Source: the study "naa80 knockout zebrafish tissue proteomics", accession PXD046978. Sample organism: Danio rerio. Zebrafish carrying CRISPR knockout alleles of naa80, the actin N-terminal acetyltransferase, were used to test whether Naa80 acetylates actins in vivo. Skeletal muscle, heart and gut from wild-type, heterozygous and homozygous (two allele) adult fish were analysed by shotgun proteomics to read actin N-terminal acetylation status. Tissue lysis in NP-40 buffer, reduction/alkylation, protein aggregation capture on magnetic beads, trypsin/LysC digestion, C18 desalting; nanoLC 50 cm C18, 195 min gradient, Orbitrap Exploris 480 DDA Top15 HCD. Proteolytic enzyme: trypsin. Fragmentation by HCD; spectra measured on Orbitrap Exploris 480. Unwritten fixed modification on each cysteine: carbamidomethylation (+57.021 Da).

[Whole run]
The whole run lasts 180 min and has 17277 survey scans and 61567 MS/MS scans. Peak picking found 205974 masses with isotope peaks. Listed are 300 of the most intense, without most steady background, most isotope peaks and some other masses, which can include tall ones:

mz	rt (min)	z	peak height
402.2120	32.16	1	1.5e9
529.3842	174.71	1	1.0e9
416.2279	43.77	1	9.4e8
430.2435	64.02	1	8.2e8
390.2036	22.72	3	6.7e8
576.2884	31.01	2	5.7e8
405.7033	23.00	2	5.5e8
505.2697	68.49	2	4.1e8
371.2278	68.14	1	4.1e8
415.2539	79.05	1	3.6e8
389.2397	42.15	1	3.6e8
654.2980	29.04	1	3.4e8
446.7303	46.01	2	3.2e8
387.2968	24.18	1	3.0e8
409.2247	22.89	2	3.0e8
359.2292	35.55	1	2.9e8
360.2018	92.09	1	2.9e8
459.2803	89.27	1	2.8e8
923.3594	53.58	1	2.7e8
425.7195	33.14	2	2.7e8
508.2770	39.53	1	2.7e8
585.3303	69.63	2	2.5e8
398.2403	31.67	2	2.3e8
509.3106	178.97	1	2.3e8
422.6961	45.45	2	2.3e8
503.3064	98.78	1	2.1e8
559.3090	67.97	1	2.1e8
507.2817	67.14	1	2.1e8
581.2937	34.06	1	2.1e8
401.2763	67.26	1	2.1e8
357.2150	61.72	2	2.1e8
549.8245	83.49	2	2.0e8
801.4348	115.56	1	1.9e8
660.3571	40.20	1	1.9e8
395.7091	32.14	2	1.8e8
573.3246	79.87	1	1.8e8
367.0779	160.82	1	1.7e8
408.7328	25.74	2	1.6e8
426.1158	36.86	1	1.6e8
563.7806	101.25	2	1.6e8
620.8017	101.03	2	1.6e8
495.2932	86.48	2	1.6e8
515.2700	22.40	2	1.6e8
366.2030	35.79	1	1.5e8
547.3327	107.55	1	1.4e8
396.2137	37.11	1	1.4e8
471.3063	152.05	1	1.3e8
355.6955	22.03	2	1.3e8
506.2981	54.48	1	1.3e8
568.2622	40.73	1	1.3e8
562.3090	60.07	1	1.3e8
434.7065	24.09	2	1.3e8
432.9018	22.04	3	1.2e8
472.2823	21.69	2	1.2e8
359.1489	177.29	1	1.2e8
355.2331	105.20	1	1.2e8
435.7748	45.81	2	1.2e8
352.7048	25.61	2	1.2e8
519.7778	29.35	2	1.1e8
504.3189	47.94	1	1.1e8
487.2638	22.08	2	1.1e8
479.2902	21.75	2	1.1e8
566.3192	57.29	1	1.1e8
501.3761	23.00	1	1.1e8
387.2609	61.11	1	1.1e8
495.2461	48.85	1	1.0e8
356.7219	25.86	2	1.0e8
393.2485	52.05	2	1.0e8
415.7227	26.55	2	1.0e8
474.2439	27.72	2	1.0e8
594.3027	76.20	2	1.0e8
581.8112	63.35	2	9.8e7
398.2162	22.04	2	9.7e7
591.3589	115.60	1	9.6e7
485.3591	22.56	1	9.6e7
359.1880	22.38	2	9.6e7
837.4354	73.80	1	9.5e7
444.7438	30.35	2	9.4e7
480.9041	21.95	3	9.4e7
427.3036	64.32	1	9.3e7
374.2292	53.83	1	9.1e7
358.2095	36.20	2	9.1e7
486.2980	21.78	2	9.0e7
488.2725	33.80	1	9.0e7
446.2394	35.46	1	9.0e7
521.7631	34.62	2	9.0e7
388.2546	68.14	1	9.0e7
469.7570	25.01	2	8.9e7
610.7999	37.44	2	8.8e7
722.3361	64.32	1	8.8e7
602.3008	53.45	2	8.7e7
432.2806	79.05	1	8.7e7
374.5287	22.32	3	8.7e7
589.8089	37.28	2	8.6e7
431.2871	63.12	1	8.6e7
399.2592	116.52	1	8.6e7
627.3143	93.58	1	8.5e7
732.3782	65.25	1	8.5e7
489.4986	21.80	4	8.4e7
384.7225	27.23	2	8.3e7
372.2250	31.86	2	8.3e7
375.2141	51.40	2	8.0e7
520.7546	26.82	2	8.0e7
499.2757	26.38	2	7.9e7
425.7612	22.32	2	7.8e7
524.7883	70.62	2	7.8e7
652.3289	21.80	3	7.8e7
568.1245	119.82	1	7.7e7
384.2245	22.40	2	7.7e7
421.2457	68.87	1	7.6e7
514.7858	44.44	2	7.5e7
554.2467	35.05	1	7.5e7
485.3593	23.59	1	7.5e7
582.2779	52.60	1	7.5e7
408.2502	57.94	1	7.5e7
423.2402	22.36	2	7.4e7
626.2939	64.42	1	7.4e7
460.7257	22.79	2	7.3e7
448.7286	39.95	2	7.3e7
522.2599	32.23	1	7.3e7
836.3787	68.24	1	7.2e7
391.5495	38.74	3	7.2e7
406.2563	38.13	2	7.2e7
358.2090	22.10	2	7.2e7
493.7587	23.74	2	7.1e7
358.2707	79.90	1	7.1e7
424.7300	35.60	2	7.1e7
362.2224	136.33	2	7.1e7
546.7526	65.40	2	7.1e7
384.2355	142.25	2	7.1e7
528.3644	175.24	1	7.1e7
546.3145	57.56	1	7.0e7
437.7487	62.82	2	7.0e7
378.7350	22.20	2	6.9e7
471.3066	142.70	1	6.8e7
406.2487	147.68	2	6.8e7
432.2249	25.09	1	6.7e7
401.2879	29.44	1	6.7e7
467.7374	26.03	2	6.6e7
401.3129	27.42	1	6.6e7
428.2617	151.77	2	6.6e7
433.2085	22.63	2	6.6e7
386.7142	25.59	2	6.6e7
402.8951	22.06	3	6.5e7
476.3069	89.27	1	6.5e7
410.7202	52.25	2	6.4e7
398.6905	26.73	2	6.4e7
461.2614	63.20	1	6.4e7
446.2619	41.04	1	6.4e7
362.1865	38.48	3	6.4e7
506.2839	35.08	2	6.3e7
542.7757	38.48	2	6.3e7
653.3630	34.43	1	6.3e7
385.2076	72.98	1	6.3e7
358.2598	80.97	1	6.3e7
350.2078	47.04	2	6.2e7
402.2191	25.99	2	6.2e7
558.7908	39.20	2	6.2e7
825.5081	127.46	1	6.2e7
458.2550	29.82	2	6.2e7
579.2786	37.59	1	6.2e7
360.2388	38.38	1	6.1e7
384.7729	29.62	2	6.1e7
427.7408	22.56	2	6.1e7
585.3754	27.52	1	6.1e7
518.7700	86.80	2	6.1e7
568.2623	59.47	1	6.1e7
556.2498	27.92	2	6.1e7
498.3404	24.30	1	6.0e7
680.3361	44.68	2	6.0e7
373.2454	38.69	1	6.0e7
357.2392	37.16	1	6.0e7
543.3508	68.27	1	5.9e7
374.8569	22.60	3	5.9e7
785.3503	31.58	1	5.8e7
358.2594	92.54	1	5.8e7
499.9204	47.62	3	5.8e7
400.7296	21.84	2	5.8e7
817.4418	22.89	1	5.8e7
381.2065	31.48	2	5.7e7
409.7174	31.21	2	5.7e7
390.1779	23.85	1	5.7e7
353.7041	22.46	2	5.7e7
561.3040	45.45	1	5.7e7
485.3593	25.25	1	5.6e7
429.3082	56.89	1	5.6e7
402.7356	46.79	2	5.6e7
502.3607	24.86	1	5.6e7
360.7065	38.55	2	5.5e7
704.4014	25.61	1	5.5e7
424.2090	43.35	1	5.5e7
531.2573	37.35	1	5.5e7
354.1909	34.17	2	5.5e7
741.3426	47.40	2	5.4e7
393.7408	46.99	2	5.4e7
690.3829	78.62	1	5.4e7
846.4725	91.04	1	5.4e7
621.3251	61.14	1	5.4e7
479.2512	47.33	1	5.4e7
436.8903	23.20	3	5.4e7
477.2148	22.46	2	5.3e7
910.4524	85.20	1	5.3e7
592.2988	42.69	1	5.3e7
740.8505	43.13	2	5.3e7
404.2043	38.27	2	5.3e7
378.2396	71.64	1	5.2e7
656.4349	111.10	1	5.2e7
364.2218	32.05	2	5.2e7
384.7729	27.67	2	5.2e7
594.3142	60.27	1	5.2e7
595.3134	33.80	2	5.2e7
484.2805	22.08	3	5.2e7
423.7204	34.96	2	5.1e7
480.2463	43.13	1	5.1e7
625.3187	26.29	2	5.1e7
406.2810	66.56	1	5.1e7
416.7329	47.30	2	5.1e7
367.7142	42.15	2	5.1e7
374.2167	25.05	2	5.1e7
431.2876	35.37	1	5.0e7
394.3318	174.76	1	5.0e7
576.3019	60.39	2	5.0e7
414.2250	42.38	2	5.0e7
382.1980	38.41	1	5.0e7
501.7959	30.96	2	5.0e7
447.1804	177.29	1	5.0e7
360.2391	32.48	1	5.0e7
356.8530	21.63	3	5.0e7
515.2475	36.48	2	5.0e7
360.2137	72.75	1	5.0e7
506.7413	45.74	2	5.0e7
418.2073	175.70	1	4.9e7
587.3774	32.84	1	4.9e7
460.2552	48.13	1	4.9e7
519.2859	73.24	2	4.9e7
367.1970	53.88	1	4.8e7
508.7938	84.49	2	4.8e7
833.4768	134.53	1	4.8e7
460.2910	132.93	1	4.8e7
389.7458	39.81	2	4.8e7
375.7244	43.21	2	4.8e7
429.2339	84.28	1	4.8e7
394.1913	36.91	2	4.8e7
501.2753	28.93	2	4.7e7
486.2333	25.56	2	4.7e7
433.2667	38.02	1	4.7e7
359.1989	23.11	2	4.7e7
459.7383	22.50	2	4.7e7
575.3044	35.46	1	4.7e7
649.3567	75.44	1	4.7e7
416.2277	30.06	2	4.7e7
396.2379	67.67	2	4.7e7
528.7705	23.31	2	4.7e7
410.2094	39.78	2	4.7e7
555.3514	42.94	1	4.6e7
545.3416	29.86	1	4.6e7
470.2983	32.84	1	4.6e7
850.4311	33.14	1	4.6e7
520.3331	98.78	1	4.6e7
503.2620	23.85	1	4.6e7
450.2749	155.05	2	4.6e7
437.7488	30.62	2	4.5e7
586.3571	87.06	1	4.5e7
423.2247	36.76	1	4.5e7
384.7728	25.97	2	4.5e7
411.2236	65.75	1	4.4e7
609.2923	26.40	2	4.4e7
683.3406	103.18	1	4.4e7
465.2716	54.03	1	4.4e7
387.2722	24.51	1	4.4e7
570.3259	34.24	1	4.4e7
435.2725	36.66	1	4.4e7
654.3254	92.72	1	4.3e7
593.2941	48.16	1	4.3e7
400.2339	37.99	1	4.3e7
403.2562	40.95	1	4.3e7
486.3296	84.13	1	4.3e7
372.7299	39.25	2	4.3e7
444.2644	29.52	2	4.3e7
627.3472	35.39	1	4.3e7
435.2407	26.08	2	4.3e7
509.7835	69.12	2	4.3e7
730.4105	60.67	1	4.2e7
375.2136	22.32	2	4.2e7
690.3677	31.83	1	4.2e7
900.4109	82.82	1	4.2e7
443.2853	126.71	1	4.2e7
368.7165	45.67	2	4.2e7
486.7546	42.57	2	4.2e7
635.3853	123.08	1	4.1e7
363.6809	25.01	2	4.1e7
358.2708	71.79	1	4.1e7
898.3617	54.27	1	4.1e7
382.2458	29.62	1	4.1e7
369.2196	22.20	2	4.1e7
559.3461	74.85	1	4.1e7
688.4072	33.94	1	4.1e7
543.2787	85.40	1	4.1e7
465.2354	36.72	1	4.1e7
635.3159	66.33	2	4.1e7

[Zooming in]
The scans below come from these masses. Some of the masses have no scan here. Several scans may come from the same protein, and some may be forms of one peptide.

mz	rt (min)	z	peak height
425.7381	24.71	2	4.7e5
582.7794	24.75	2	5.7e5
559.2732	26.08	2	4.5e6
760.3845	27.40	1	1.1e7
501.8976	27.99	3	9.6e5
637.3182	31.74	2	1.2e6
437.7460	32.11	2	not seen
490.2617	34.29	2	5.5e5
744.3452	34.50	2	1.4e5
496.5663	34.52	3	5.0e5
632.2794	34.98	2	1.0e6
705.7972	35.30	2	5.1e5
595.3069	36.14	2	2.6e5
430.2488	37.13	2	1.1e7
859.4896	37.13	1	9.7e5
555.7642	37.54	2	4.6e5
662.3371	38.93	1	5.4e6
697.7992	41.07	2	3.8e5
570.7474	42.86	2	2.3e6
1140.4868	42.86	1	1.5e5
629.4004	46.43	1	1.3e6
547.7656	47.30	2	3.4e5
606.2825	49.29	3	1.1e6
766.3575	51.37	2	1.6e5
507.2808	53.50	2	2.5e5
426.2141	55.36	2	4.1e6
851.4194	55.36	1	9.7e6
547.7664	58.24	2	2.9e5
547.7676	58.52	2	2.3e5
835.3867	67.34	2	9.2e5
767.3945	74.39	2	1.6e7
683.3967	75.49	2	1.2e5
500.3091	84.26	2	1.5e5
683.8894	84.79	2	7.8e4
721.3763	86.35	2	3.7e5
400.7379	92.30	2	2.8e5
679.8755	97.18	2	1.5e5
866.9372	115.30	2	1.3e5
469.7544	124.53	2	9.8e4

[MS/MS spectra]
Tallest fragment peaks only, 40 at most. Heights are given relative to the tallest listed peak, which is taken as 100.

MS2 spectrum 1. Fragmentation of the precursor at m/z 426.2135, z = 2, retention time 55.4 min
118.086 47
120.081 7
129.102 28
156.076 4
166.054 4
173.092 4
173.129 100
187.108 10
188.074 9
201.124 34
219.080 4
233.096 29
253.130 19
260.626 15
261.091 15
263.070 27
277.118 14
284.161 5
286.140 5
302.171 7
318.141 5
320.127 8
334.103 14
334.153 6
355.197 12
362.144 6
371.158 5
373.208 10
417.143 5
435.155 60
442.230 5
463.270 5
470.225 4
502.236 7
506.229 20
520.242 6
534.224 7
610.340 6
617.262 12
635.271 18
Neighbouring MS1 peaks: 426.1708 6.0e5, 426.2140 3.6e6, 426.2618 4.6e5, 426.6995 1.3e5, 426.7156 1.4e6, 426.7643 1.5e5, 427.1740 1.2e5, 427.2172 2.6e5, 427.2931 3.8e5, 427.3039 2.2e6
First choice: TVTAM(ox)DVV, confident
From: Histone H4 (LOC141381029, A0AC58IZ17)
Explained peaks:
y1: 118.086
TA internal: 173.092
a2: 173.129
b2: 201.124
AM(ox) internal: 219.080
M(ox)D internal: 263.070
b3-H2O: 284.161
b3: 302.171
TAM(ox) internal: 320.127
b4-H2O: 355.197
b4: 373.208
TAM(ox)D internal: 435.155
b5-H2O: 502.236
b5: 520.242
b6-H2O: 617.262
b6: 635.271

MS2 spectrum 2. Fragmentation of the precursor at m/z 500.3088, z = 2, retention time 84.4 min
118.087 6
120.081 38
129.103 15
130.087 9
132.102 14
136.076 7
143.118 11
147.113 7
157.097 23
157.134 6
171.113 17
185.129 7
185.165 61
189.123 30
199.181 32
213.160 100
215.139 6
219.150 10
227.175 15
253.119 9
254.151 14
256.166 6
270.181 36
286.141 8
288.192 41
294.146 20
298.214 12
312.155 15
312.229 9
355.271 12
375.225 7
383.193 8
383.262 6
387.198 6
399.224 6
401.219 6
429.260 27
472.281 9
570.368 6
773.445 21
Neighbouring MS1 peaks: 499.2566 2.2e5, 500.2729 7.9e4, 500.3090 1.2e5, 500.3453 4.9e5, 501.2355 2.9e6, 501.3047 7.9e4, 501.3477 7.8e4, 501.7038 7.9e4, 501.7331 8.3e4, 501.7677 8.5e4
First choice: LIADVIIDK, fairly confident
From: Interferon induced protein 44c1 (ifi44c1, B0S6B6)
Explained peaks:
y1-H2O: 129.103
y1-NH3: 130.087
y1: 147.113
a2: 199.181
b2: 227.175
b3: 298.214
y3: 375.225
y7: 773.445

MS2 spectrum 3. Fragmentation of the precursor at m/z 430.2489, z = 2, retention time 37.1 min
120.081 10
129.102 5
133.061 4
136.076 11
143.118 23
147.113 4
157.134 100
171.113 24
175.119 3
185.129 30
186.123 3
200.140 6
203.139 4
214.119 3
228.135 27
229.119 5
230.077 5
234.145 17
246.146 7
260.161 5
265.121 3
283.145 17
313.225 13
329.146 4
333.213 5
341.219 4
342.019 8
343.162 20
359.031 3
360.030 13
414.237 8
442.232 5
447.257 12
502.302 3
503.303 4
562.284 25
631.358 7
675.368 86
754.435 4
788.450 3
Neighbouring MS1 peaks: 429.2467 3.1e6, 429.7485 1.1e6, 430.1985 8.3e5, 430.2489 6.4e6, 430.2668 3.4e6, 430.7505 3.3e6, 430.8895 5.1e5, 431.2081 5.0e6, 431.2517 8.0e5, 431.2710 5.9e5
First choice: AILDNVSK, confident
From: Dehydrogenase/reductase (SDR family) member 1 (dhrs1, Q6GQN9)
Explained peaks:
y1-H2O: 129.102
y1: 147.113
a2: 157.134
b2: 185.129
NV-CO internal: 186.123
NV internal: 214.119
LD internal: 229.119
DN internal: 230.077
y2: 234.145
DNV internal: 329.146
y3: 333.213
LDN internal: 343.162
LDNV internal: 442.232
y4: 447.257
y5: 562.284
y6: 675.368
y7: 788.450

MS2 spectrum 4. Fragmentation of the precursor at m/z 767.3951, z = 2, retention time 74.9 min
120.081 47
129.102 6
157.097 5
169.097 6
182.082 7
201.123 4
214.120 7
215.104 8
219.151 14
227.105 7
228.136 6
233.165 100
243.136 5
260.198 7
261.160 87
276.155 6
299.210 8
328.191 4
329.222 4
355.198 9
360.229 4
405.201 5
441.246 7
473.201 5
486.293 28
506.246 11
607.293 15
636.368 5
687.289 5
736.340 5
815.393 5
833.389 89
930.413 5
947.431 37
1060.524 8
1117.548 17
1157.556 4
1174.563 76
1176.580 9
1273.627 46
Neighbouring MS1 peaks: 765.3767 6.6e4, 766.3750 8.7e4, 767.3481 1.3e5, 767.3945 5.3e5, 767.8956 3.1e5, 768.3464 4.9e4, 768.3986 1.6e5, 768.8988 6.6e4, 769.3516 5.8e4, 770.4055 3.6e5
First choice: IFVGGLNPETTEEK, confident
From: Heterogeneous nuclear ribonucleoprotein A/B (hnrnpabb, Q6NYA1)
Explained peaks:
immonium F: 120.081
y1-H2O: 129.102
VG internal: 157.097
VGG internal: 214.120
PE internal: 227.105
LN internal: 228.136
a2: 233.165
b2: 261.160
y2: 276.155
b3: 360.229
y3: 405.201
y4: 506.246
y5: 607.293
PETTEE internal: 687.289
y6: 736.340
y7: 833.389
y8-NH3: 930.413
y8: 947.431
y9: 1060.524
y10: 1117.548
y11: 1174.563
y12: 1273.627

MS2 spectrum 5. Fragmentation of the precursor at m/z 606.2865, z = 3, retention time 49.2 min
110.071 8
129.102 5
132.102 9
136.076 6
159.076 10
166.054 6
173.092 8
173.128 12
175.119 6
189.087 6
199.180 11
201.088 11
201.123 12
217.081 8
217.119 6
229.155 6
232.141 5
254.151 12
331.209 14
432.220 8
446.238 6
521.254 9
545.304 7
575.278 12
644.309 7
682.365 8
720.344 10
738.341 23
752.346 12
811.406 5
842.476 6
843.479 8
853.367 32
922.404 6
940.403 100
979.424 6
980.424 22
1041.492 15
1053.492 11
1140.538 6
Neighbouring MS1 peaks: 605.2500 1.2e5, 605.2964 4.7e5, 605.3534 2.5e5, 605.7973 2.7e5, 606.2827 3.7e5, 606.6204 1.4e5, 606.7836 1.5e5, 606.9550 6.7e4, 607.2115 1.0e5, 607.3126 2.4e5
First choice: EAISEM(ox)VTEEHLAEGR, confident
From: Malic enzyme (me3, A4QPA0)
Explained peaks:
immonium H: 110.071
a2: 173.092
y1: 175.119
b2: 201.088
y2: 232.141
y4: 432.220
y9++: 521.254
y5: 545.304
y11++: 644.309
y6: 682.365
y13-CH4SO++: 720.344
y13++: 752.346
y7: 811.406
y9: 1041.492

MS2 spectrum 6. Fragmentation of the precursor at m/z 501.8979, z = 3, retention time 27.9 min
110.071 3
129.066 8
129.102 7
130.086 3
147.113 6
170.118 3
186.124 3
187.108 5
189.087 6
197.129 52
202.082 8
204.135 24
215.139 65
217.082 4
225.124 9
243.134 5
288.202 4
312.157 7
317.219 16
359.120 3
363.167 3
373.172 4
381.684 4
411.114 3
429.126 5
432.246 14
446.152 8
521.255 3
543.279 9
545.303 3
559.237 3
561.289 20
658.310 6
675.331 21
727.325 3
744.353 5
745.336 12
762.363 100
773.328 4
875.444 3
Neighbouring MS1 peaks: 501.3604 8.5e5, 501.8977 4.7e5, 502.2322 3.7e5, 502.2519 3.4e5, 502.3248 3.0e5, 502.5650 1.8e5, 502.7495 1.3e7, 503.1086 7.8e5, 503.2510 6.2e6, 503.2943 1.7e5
First choice: SEM(ox)VTEEHLAEGR, doubtful
From: Malic enzyme (me3, A4QPA0), if the peptide is right
Explained peaks:
immonium H: 110.071
a2: 189.087
b2: 217.082
y9++: 521.255
y5: 545.303

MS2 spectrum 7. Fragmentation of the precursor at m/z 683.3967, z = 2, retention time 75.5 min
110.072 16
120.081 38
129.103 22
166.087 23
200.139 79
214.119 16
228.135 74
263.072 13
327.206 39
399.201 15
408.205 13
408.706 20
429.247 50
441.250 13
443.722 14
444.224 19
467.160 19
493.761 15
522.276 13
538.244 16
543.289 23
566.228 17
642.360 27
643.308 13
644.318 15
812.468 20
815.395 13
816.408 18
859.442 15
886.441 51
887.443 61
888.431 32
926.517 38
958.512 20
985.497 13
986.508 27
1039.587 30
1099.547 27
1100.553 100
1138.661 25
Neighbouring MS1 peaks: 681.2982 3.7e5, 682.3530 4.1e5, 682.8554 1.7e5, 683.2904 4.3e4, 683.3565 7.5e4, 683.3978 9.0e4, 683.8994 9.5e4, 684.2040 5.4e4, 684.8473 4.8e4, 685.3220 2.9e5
First choice: NIVINGIVNPNAK, confident
From: Galectin (lgals9l3, Q6TLH6)
Explained peaks:
y1-H2O: 129.103
a2: 200.139
b2: 228.135
b3: 327.206
y4: 429.247
y5: 543.289
y6: 642.360
y8: 812.468
y9: 926.517
y10: 1039.587
y11: 1138.661

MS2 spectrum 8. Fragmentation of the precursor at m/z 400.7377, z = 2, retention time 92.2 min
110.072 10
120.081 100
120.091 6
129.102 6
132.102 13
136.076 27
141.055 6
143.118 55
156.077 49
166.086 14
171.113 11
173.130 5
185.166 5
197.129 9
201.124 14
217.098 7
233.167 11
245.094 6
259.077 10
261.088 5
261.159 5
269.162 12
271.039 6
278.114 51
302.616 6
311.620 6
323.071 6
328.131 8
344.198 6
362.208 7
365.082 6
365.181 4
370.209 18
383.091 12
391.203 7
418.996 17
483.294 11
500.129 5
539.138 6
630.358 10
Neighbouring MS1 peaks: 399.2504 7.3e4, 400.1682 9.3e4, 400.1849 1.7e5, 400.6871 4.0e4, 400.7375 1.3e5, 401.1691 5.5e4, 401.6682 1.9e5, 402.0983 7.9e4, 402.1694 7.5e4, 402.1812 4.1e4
First choice: GLFITIH, confident
From: Malic enzyme (me3, A4QPA0)
Explained peaks:
immonium H: 110.072
immonium F: 120.081
a2: 143.118
y1: 156.077
b2: 171.113
LF-CO internal: 233.167
LF internal: 261.159
y2: 269.162
FIT-H2O internal: 344.198
FIT internal: 362.208
y3: 370.209
y4: 483.294
y5: 630.358

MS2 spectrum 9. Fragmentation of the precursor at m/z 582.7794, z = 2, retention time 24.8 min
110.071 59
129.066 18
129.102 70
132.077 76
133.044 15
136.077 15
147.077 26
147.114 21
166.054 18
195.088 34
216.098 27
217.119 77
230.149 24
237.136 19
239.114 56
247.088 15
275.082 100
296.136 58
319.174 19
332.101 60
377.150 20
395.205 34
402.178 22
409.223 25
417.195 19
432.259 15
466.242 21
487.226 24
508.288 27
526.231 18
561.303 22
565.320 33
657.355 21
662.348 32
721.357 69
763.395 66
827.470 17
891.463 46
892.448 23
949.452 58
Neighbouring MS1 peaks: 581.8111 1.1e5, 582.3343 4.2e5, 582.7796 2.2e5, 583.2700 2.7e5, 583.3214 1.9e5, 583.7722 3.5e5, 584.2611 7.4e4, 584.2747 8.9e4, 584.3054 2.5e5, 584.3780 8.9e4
First choice: TNGETTELSGR, confident
From: Dehydrogenase/reductase (SDR family) member 1 (dhrs1, Q6GQN9)
Explained peaks:
b2: 216.098
y3: 319.174
y4: 432.259
y5: 561.303
y6: 662.348
y7: 763.395
y8: 892.448
y9: 949.452

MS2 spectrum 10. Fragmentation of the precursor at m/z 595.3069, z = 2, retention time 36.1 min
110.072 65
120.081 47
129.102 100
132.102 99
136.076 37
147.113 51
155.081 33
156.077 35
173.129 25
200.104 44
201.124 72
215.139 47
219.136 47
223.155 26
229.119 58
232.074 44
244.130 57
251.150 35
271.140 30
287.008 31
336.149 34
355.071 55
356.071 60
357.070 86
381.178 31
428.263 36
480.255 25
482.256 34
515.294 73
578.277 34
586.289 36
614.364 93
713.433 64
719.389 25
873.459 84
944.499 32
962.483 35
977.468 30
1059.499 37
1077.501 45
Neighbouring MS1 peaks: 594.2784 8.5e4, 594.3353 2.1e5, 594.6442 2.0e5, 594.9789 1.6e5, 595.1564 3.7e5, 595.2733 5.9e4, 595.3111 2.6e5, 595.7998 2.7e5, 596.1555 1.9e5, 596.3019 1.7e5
First choice: SGTACVVSPVGR, confident
From: Branched-chain-amino-acid aminotransferase (bcat1, Q6PC10)
Explained peaks:
y4: 428.263
y5: 515.294
y6: 614.364
y7: 713.433
y8: 873.459
y9: 944.499

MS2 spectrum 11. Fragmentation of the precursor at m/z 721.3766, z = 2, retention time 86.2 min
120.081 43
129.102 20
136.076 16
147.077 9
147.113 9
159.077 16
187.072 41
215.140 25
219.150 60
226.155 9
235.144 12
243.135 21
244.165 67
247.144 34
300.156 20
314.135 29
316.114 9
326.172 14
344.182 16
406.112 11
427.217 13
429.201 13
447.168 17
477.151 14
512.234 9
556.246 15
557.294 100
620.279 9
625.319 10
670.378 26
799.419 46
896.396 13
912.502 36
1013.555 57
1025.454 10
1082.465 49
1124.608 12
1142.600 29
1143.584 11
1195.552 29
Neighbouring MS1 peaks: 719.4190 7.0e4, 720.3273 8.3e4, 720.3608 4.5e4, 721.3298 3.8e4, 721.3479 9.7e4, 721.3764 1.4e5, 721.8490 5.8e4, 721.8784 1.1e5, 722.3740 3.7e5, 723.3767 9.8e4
First choice: GEIETIELPTDPK, confident
From: Heterogeneous nuclear ribonucleoprotein A/B (hnrnpabb, Q6NYA1)
Explained peaks:
y1-H2O: 129.102
y1: 147.113
a2: 159.077
b2: 187.072
TI internal: 215.140
y2-H2O: 226.155
EI internal: 243.135
y2: 244.165
b3: 300.156
PTD internal: 314.135
IET-H2O internal: 326.172
IET internal: 344.182
LPTD internal: 427.217
b4: 429.201
b5-H2O: 512.234
y5: 557.294
b6-H2O: 625.319
y6: 670.378
y7: 799.419
y8: 912.502
y9: 1013.555
y10: 1142.600

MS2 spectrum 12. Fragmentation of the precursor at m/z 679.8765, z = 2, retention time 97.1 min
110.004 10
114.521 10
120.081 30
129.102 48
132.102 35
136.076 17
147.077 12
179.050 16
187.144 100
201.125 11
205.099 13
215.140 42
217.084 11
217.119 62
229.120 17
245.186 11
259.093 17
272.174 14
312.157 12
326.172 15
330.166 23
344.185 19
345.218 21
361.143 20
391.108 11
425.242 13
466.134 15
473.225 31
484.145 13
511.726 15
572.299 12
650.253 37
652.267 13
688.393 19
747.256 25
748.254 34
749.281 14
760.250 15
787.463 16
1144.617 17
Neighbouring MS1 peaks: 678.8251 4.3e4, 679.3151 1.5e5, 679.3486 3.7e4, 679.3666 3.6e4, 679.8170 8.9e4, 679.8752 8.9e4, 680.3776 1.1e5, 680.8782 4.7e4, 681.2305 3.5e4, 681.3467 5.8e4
First choice: TLEEVVETIKPT, confident
From: Malic enzyme (me3, A4QPA0)
Explained peaks:
a2: 187.144
b2: 215.140
y2: 217.119
VET-H2O internal: 312.157
b3-H2O: 326.172
VET internal: 330.166
b3: 344.185
y3: 345.218
b4: 473.225
b5: 572.299
y6: 688.393
y7: 787.463
y10: 1144.617

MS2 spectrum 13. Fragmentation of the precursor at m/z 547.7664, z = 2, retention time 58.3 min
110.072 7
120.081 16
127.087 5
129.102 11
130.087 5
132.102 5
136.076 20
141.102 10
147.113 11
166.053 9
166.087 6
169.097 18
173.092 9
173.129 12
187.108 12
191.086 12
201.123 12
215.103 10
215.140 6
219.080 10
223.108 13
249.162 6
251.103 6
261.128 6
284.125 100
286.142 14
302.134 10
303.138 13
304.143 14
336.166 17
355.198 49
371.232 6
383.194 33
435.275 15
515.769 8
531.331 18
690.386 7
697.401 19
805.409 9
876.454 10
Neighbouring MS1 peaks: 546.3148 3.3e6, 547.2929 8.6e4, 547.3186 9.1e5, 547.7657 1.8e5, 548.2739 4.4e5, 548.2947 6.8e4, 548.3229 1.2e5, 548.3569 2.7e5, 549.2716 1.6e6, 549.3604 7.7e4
First choice: M(ox)AADMGIELK, fairly confident
From: Dehydrogenase/reductase (SDR family) member 1 (dhrs1, Q6GQN9)
Explained peaks:
y1-H2O: 129.102
y1-NH3: 130.087
y1: 147.113
a2: 191.086
b2: 219.080
y3-H2O: 371.232
precursor-CH4SO++: 515.769
y6: 690.386
y7: 805.409
y8: 876.454

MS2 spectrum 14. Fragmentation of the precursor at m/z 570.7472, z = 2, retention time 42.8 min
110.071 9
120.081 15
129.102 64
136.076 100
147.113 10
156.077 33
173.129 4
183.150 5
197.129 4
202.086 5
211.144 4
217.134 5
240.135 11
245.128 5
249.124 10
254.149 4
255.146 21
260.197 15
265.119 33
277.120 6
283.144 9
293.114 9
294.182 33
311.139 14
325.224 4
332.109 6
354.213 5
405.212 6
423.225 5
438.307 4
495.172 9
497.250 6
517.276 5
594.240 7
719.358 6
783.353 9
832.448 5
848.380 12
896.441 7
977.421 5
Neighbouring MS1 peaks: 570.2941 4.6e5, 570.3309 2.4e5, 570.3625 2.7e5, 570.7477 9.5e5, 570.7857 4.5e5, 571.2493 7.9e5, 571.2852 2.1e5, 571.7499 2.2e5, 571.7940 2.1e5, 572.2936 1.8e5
First choice: YEDTDYVVH, confident
From: Galectin (lgals9l3, Q6TLH6)
Explained peaks:
immonium H: 110.071
immonium Y: 136.076
y1: 156.077
y2: 255.146
a2: 265.119
b2: 293.114
DTD internal: 332.109
y3: 354.213
DTDY internal: 495.172
y4: 517.276
y7: 848.380
y8: 977.421

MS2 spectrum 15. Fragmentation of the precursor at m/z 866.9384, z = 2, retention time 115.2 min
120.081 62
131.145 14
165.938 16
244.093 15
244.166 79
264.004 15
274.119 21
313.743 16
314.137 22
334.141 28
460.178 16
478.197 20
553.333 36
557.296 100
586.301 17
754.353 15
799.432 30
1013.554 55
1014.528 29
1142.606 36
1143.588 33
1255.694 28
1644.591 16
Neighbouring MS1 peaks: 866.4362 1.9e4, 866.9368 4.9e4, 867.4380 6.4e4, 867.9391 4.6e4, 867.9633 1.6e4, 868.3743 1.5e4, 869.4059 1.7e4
Compared with scan 11, this peptide measures about 291.12 Da heavier. Shared peaks include scan 11's y2, y5, y7, y9 and y10. Moved by the same mass: that scan's b2 to 478.197 (b5 here).
First choice: GSFGEIETIELPTDPK, fairly confident
From: Heterogeneous nuclear ribonucleoprotein A/B (hnrnpabb, Q6NYA1)
Explained peaks:
immonium F: 120.081
y2: 244.166
b3-H2O: 274.119
PTD internal: 314.137
FGE internal: 334.141
b5-H2O: 460.178
b5: 478.197
y5: 557.296
y7: 799.432
y9: 1013.554
y10: 1142.606
y11: 1255.694

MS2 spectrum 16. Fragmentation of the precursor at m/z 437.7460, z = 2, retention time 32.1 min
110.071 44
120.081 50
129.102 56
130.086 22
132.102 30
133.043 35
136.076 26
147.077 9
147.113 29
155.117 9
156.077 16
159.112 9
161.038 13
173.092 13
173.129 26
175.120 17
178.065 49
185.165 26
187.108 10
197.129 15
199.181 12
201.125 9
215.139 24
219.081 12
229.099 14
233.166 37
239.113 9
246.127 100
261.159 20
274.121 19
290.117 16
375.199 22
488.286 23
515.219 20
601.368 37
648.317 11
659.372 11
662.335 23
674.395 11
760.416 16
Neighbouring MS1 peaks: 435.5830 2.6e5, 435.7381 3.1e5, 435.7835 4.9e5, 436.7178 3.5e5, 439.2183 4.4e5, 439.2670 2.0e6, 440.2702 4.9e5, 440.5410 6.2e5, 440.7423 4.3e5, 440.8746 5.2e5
First choice: CIIINNK, tentative / CLIINNK, tentative
Mass alone cannot separate the I and L versions.
From: Caspase-7 isoform X1 (casp7, A0AC58GVI2)
Explained peaks (top candidate):
y1-H2O: 129.102
y1-NH3: 130.086
a1: 133.043
y1: 147.113
a2: 246.127
y2: 261.159
b2: 274.121
y3: 375.199
y4: 488.286
y5: 601.368

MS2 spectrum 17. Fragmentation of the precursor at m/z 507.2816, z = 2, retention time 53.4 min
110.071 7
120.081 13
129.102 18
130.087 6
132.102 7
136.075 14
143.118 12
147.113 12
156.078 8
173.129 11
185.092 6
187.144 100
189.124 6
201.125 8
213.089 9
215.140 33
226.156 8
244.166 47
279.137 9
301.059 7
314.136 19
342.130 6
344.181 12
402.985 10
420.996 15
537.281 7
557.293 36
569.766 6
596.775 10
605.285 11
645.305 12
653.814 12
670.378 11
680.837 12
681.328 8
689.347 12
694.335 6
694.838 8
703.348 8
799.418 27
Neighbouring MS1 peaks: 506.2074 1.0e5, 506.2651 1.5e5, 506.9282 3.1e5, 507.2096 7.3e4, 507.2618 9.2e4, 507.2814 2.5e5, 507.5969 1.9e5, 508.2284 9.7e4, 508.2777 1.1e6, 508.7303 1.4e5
Against scan 11, the neutral mass is about 428.19 Da lighter. Shared peaks include scan 11's y1, y2, y5, y6 and y7.
First choice: TIELPTDPK, confident
From: Heterogeneous nuclear ribonucleoprotein A/B (hnrnpabb, Q6NYA1)
Explained peaks:
y1-H2O: 129.102
y1-NH3: 130.087
y1: 147.113
DP-CO internal: 185.092
a2: 187.144
DP internal: 213.089
b2: 215.140
y2-H2O: 226.156
y2: 244.166
PTD internal: 314.136
b3: 344.181
y5: 557.293
y6: 670.378
y7: 799.418

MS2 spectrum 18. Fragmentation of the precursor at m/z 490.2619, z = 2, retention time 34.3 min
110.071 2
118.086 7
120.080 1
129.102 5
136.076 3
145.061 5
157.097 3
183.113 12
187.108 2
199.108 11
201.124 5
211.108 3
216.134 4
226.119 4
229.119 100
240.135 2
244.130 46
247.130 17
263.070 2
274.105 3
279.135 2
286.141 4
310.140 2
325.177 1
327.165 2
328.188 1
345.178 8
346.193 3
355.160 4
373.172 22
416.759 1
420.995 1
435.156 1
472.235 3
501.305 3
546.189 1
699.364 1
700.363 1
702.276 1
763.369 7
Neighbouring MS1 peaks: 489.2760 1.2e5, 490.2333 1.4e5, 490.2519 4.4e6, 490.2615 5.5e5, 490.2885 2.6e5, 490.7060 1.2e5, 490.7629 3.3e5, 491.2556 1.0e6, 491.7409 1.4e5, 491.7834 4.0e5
Against scan 1, this peptide measures about 128.10 Da heavier. Shared peaks include scan 1's y1. Shifted by that mass: that scan's b4 to 501.305 (b5 here), b6 to 763.369 (b7 here).
First choice: KTVTAM(ox)DVV, leaning
From: Histone H4 (LOC141381029, A0AC58IZ17), if the peptide is right
Explained peaks:
y1: 118.086
b5: 501.305
b7-CH4SO: 699.364
b7: 763.369

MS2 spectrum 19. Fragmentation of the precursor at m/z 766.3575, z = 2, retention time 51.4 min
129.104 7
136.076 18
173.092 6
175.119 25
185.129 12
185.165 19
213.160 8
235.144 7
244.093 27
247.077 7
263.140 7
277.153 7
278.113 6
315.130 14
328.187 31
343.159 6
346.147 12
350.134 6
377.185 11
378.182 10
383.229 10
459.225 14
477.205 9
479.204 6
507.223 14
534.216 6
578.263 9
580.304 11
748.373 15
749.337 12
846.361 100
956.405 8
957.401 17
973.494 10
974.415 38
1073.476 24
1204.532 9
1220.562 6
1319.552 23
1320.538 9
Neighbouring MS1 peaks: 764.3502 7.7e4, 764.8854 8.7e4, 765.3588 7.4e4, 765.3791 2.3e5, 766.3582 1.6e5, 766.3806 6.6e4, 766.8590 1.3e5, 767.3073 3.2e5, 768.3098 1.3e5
First choice: LVDMVQPSQDEDR, confident
From: Serine/threonine-protein phosphatase 6 regulatory subunit 3 isoform X1 (ppp6r3, A0AC58IUF1)
Explained peaks:
y1: 175.119
a2: 185.165
b2: 213.160
QD internal: 244.093
DM internal: 247.077
b3: 328.187
b4: 459.225
y8-NH3++: 479.204
y4: 534.216
y7: 846.361
y8-H2O: 956.405
y8-NH3: 957.401
y8: 974.415
y9: 1073.476
y10: 1204.532
y11: 1319.552

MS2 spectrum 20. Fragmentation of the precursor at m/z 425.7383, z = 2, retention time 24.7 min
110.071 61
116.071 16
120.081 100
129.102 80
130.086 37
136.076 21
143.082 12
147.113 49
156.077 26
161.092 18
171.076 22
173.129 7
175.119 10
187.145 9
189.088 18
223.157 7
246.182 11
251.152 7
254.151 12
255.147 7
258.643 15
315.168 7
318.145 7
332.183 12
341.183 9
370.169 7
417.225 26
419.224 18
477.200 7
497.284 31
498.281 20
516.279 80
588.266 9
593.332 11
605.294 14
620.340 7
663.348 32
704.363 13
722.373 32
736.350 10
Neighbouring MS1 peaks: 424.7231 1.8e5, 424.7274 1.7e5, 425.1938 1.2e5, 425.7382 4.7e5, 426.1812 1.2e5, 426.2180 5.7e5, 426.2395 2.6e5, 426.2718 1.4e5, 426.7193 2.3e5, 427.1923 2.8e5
First choice: KEEFAVK, fairly confident
From: Heterogeneous nuclear ribonucleoprotein A/B (hnrnpabb, Q6NYA1)
Explained peaks:
immonium F: 120.081
y1-H2O: 129.102
y1-NH3: 130.086
y1: 147.113
y2: 246.182
precursor-NH3++: 417.225
EEFA internal: 477.200
b5-NH3: 588.266
y5: 593.332
b5: 605.294
b6: 704.363
y6: 722.373

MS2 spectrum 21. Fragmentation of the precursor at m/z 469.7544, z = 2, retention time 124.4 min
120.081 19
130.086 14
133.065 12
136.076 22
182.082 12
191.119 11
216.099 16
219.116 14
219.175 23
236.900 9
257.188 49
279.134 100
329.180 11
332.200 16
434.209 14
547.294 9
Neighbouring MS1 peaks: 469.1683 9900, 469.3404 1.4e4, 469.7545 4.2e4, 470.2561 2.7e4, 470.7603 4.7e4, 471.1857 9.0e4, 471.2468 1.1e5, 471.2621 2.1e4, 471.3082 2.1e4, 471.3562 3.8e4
First choice: FAISQIPY, confident
From: Dehydrogenase/reductase (SDR family) member 1 (dhrs1, Q6GQN9)
Explained peaks:
immonium F: 120.081
immonium Y: 136.076
y1: 182.082
a2: 191.119
SQ internal: 216.099
b2: 219.116
y2: 279.134
b3: 332.200
b5: 547.294

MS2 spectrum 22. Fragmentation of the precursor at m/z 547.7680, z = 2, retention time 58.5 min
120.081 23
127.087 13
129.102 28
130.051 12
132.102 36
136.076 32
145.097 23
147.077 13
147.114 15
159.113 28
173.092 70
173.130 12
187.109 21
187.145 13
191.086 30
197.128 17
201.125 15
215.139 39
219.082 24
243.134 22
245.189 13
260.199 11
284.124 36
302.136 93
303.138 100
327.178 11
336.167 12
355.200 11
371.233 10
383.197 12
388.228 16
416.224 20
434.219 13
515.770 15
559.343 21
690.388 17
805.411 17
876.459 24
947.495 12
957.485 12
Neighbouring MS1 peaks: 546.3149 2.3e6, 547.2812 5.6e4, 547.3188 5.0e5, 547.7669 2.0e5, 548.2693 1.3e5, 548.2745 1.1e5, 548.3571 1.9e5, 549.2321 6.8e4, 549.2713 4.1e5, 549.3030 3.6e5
Same precursor as scan 13 and at about the same time. The peaks in common include scan 13's b2, y1, y6, y7 and y8.
First choice: M(ox)AADMGIELK, confident
From: Dehydrogenase/reductase (SDR family) member 1 (dhrs1, Q6GQN9)
Explained peaks:
y1-H2O: 129.102
y1: 147.114
a2: 191.086
b2: 219.082
y2: 260.199
y3-H2O: 371.233
precursor-CH4SO++: 515.770
y5: 559.343
y6: 690.388
y7: 805.411
y8: 876.459
y9: 947.495

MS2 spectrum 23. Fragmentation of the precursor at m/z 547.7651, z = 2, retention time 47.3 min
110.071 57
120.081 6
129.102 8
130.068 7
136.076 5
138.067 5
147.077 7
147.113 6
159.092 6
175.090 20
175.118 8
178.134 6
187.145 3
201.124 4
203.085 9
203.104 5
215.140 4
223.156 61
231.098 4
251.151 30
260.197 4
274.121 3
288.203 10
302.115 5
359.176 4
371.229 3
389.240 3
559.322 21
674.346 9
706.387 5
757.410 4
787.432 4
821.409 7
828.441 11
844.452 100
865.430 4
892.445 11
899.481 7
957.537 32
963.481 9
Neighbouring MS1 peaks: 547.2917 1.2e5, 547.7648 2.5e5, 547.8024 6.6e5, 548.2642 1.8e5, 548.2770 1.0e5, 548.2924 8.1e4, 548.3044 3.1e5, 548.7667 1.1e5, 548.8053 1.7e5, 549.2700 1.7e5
First choice: MAADM(ox)GIELK, fairly confident
From: Dehydrogenase/reductase (SDR family) member 1 (dhrs1, Q6GQN9)
Explained peaks:
y1-H2O: 129.102
y1: 147.113
a2: 175.090
b2: 203.085
y2: 260.197
b3: 274.121
y3-H2O: 371.229
y3: 389.240
y6: 706.387
y7-CH4SO: 757.410
y7: 821.409
y8-CH4SO: 828.441
y8: 892.445
y9-CH4SO: 899.481
y9: 963.481

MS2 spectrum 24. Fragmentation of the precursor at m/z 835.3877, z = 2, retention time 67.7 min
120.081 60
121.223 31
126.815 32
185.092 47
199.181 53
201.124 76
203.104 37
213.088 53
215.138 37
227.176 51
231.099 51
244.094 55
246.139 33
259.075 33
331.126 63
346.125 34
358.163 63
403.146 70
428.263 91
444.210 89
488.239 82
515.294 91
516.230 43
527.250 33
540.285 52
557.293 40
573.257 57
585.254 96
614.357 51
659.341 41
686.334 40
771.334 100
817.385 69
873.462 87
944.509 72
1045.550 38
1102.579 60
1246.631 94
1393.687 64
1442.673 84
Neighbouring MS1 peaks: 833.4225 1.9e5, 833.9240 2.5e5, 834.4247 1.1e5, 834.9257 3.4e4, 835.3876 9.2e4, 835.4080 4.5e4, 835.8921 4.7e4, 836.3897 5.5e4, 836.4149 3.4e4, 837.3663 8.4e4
Relative to scan 10, this peptide measures about 480.16 Da heavier. Shared peaks include scan 10's y4, y5, y6, y8 and y9.
First choice: EM(ox)FGSGTACVVSPVGR, confident
From: Branched-chain-amino-acid aminotransferase (bcat1, Q6PC10)
Explained peaks:
immonium F: 120.081
b2-CH4SO: 213.088
b2-H2O: 259.075
y4: 428.263
y5: 515.294
y6: 614.357
y8: 873.462
y9: 944.509
y10: 1045.550
y11: 1102.579
y13: 1246.631
y14: 1393.687

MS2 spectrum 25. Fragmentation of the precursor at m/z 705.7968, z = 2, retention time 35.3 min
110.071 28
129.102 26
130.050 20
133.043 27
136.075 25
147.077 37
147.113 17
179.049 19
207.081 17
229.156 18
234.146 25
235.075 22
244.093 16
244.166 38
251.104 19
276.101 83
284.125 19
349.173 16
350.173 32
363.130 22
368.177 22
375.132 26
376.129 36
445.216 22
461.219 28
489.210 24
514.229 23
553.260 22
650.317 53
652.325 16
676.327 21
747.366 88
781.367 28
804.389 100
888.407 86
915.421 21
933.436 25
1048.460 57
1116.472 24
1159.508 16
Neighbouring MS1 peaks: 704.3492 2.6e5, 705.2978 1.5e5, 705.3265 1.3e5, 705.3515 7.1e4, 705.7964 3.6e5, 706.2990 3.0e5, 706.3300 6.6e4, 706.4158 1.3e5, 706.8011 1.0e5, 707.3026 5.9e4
First choice: M(ox)SQDEGPPGFDSK, confident
From: Dehydrogenase/reductase (SDR family) member 1 (dhrs1, Q6GQN9)
Explained peaks:
y1-H2O: 129.102
y1: 147.113
a2: 207.081
y2: 234.146
b2: 235.075
EGP internal: 284.125
y3: 349.173
b3: 363.130
PPGFD internal: 514.229
y5: 553.260
y6: 650.317
y7: 747.366
y8: 804.389
y9-H2O: 915.421
y9: 933.436
y10: 1048.460
y11-NH3: 1159.508

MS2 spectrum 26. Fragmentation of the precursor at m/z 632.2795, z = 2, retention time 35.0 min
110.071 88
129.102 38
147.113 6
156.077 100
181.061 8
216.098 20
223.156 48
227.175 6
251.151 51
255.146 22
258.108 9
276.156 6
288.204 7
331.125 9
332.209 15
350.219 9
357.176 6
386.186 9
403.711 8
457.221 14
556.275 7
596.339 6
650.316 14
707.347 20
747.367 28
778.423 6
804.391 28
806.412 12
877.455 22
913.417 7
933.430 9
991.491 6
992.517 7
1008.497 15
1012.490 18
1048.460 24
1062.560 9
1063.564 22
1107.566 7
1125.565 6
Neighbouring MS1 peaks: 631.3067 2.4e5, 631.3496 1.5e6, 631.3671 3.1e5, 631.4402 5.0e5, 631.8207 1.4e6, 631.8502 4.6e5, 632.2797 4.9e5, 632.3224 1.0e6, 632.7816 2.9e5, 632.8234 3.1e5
Relative to scan 25, the neutral mass is about 147.03 Da lighter. Shared peaks include that scan's y1, y6, y7, y8, y9 and y10. Shifted by that mass: scan 25's b3 to 216.098 (b2 here).
First choice: SQDEGPPGFDSK, confident
From: Dehydrogenase/reductase (SDR family) member 1 (dhrs1, Q6GQN9)
Explained peaks:
y1-H2O: 129.102
y1: 147.113
b2: 216.098
b3: 331.125
y6: 650.316
y7: 747.367
y8: 804.391
y9: 933.430
y10: 1048.460

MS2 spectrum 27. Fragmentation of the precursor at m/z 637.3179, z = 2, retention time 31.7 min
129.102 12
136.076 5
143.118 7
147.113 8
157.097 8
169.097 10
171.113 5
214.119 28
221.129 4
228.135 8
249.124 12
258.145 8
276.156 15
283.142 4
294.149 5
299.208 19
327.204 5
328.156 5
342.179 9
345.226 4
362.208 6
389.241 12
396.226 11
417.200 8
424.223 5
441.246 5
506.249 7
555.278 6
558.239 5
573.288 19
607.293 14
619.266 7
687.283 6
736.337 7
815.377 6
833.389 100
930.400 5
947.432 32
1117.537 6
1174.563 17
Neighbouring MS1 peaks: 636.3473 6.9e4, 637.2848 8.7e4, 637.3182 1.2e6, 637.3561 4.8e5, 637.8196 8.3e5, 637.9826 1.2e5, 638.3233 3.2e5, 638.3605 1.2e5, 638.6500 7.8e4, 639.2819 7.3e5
Against scan 4, the neutral mass is about 260.15 Da lighter. The peaks in common include that scan's y2, y4, y5, y6, y7, y8, y10 and y11.
First choice: VGGLNPETTEEK, confident
From: Heterogeneous nuclear ribonucleoprotein A/B (hnrnpabb, Q6NYA1)
Explained peaks:
a2: 129.102
GL-CO internal: 143.118
y1: 147.113
b2: 157.097
GL internal: 171.113
b3: 214.119
LN internal: 228.135
y2-H2O: 258.145
y2: 276.156
a4: 299.208
b4: 327.204
GGLN internal: 342.179
y7++: 417.200
b5-NH3: 424.223
b5: 441.246
y4: 506.249
PETTE internal: 558.239
y5: 607.293
PETTEE internal: 687.283
y6: 736.337
y7-H2O: 815.377
y7: 833.389
y8-NH3: 930.400
y8: 947.432
y10: 1117.537
y11: 1174.563

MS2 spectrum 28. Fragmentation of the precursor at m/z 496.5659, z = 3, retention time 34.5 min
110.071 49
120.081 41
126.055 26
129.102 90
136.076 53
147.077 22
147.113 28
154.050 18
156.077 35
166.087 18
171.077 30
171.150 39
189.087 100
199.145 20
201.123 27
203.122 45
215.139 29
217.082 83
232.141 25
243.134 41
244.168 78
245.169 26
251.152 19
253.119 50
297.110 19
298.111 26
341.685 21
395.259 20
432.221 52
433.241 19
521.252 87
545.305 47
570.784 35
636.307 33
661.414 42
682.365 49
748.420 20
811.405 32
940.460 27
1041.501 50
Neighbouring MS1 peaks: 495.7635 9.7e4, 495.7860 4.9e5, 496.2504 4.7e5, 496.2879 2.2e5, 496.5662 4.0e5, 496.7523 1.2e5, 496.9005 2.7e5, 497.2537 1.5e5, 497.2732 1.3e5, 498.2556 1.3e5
Against scan 5, this peptide measures about 329.16 Da lighter. The peaks in common include scan 5's y2, y4, y5, y6, y7, y9 and y9++.
First choice: SEMVTEEHLAEGR, confident
From: Malic enzyme (me3, A4QPA0)
Explained peaks:
immonium H: 110.071
a2: 189.087
VT internal: 201.123
b2: 217.082
y2: 232.141
HL internal: 251.152
y6++: 341.685
y4: 432.221
y9++: 521.252
y5: 545.305
y10++: 570.784
y11++: 636.307
y6: 682.365
y7: 811.405
y8: 940.460
y9: 1041.501

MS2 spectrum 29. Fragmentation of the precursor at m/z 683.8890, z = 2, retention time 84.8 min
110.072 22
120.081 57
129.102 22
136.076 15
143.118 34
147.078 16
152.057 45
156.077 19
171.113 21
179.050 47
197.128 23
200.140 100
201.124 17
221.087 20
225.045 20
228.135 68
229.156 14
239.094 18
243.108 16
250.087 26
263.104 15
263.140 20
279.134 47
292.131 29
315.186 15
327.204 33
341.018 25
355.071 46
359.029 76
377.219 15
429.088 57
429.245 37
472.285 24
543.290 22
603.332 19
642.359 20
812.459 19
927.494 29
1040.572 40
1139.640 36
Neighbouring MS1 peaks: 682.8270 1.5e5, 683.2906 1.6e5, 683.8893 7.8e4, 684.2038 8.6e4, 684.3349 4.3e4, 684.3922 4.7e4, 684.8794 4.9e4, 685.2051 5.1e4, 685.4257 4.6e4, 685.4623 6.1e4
Relative to scan 7, this peptide measures about 0.98 Da heavier. Recurring here: scan 7's b2, b3, y4, y5, y6 and y8. Moved by the same mass: scan 7's y9 to 927.494, y10 to 1040.572, y11 to 1139.640.
First choice: NIVIN(deam)GIVNPNAK, confident
From: Galectin (lgals9l3, Q6TLH6)
Explained peaks:
y1-H2O: 129.102
a2: 200.140
y2-NH3: 201.124
b2: 228.135
b3: 327.204
y4: 429.245
y5: 543.290
y6: 642.359
y8: 812.459
y9: 927.494
y10: 1040.572
y11: 1139.640

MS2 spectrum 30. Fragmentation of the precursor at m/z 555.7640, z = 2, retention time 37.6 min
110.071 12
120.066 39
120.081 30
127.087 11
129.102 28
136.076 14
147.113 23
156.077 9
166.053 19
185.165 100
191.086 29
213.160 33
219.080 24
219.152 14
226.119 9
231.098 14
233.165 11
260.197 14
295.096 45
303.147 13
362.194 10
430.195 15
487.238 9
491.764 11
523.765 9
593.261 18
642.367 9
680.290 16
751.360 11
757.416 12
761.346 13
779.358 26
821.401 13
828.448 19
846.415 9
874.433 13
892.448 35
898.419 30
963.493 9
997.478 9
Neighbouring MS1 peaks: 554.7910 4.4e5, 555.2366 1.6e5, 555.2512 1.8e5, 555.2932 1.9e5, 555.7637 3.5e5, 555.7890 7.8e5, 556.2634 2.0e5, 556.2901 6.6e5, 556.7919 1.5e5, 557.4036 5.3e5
Relative to scan 22, the neutral mass is about 15.99 Da heavier. Recurring here: scan 22's b2, y1 and y2. Moved by the same mass: scan 22's y7 to 821.401, y8 to 892.448, y9 to 963.493.
First choice: M(ox)AADM(ox)GIELK, confident
From: Dehydrogenase/reductase (SDR family) member 1 (dhrs1, Q6GQN9)
Explained peaks:
y1-H2O: 129.102
y1: 147.113
a2: 191.086
b2: 219.080
b3-CH4SO: 226.119
y2: 260.197
precursor-CH4SO++: 523.765
y7: 821.401
y8-CH4SO: 828.448
y8-H2O: 874.433
y8: 892.448
y9: 963.493

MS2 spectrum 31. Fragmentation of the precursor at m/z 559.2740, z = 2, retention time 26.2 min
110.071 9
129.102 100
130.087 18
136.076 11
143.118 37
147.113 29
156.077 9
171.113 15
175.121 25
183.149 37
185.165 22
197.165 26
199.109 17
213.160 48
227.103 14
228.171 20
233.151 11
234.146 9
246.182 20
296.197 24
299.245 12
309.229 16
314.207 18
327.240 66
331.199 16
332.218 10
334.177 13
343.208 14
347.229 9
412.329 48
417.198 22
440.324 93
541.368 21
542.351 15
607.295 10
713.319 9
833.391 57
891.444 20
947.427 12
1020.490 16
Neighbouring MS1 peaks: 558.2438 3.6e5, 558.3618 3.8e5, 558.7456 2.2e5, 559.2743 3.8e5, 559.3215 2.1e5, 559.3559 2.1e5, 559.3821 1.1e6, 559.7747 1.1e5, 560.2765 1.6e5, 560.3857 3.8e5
Relative to scan 27, the neutral mass is about 156.09 Da lighter. The peaks in common include scan 27's y1, y5, y7, y7++ and y8. Shifted by that mass: that scan's b4 to 171.113 (b2 here).
First choice: GLNPETTEEK, leaning
From: Heterogeneous nuclear ribonucleoprotein A/B (hnrnpabb, Q6NYA1), if the peptide is right
Explained peaks:
y1-H2O: 129.102
y1-NH3: 130.087
a2: 143.118
y1: 147.113
b2: 171.113
y7++: 417.198
y5: 607.295
y7: 833.391
y8: 947.427

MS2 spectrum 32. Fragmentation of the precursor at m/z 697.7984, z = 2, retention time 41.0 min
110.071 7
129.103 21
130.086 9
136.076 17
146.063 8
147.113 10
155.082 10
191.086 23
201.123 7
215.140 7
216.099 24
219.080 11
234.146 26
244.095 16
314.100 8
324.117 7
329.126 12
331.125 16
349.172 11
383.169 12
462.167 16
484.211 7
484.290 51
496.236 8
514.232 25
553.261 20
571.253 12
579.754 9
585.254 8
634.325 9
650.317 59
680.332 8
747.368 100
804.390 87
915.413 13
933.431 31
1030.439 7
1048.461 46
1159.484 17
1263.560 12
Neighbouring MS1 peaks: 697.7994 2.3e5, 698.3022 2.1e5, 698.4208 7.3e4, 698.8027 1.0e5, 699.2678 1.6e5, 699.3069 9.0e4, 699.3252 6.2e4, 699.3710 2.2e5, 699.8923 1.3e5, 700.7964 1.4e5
Relative to scan 25, the neutral mass is about 16.00 Da lighter. The peaks in common include that scan's y2, y3, y5, y6, y7, y8, y9 and y10. Moved by the same mass: scan 25's b2 to 219.080.
First choice: MSQDEGPPGFDSK, confident
From: Dehydrogenase/reductase (SDR family) member 1 (dhrs1, Q6GQN9)
Explained peaks:
y1-H2O: 129.103
y1-NH3: 130.086
y1: 147.113
GP internal: 155.082
a2: 191.086
SQ internal: 216.099
b2: 219.080
y2: 234.146
QD internal: 244.095
b3-H2O: 329.126
SQD internal: 331.125
y3: 349.172
b4: 462.167
y4: 496.236
PPGFD internal: 514.232
y5: 553.261
y11-H2O++: 579.754
y6: 650.317
y7: 747.368
y8: 804.390
y9-H2O: 915.413
y9: 933.431
y10-H2O: 1030.439
y10: 1048.461
y11-NH3: 1159.484
y12: 1263.560

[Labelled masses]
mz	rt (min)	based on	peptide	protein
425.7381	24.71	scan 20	KEEFAVK	hnrnpabb
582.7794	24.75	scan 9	TNGETTELSGR	dhrs1
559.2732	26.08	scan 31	GLNPETTEEK (uncertain)	hnrnpabb, if the peptide is right
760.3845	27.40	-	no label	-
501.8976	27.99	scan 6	SEM(ox)VTEEHLAEGR (only a guess)	me3, if the peptide is right
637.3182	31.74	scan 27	VGGLNPETTEEK	hnrnpabb
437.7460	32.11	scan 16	CIIINNK (I or L uncertain)	casp7
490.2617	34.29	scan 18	KTVTAM(ox)DVV (uncertain)	Histone H4 (A0AC58IZ17), if the peptide is right
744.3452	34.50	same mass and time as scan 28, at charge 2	SEMVTEEHLAEGR	me3
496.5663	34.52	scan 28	SEMVTEEHLAEGR	me3
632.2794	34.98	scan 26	SQDEGPPGFDSK	dhrs1
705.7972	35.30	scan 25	M(ox)SQDEGPPGFDSK	dhrs1
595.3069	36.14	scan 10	SGTACVVSPVGR	bcat1
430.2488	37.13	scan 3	AILDNVSK	dhrs1
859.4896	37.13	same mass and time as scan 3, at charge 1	AILDNVSK	dhrs1
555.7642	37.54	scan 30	M(ox)AADM(ox)GIELK	dhrs1
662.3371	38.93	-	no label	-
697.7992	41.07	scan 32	MSQDEGPPGFDSK	dhrs1
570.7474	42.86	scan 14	YEDTDYVVH	lgals9l3
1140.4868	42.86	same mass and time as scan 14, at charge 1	YEDTDYVVH	lgals9l3
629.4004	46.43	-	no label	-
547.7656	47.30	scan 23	MAADM(ox)GIELK	dhrs1
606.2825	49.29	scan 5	EAISEM(ox)VTEEHLAEGR	me3
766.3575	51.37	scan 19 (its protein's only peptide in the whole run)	LVDMVQPSQDEDR	ppp6r3 (rests on one peptide)
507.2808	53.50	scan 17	TIELPTDPK	hnrnpabb
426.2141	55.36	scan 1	TVTAM(ox)DVV	Histone H4 (A0AC58IZ17)
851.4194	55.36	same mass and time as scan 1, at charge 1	TVTAM(ox)DVV	Histone H4 (A0AC58IZ17)
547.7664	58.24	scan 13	M(ox)AADMGIELK	dhrs1
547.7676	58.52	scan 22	M(ox)AADMGIELK	dhrs1
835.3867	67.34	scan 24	EM(ox)FGSGTACVVSPVGR	bcat1
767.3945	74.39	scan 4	IFVGGLNPETTEEK	hnrnpabb
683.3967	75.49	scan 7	NIVINGIVNPNAK	lgals9l3
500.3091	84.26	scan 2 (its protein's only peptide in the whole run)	LIADVIIDK	ifi44c1 (rests on one peptide)
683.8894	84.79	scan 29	NIVIN(deam)GIVNPNAK	lgals9l3
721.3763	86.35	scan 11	GEIETIELPTDPK	hnrnpabb
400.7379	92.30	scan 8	GLFITIH	me3
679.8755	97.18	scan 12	TLEEVVETIKPT	me3
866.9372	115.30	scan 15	GSFGEIETIELPTDPK	hnrnpabb
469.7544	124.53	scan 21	FAISQIPY	dhrs1

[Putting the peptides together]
- Scans 3, 9, 13, 21, 22, 23, 25, 26, 30 and 32: 6 peptides of Dehydrogenase/reductase (SDR family) member 1 (dhrs1, Q6GQN9). These scans cover residues 97-104, 171-180, 203-215, 221-231 and 277-284 of its 310 residues.
- Scans 4, 11, 15, 17, 20 and 27: 6 peptides of Heterogeneous nuclear ribonucleoprotein A/B (hnrnpabb, Q6NYA1). These scans cover residues 131-144, 150-165 and 178-184 of its 309 residues. Scan 31 may belong here too.
- Scans 5, 8, 12 and 28: 4 peptides of Malic enzyme (me3, A4QPA0). These scans cover residues 156-162, 397-408 and 517-532 of its 603 residues. Scan 6 may belong here too.
- Scans 7, 14 and 29: 2 peptides of Galectin (lgals9l3, Q6TLH6). These scans cover residues 65-73 and 207-219 of its 320 residues.
- Scans 10 and 24: 2 peptides of Branched-chain-amino-acid aminotransferase (bcat1, Q6PC10). These scans cover residues 327-342 of its 385 residues.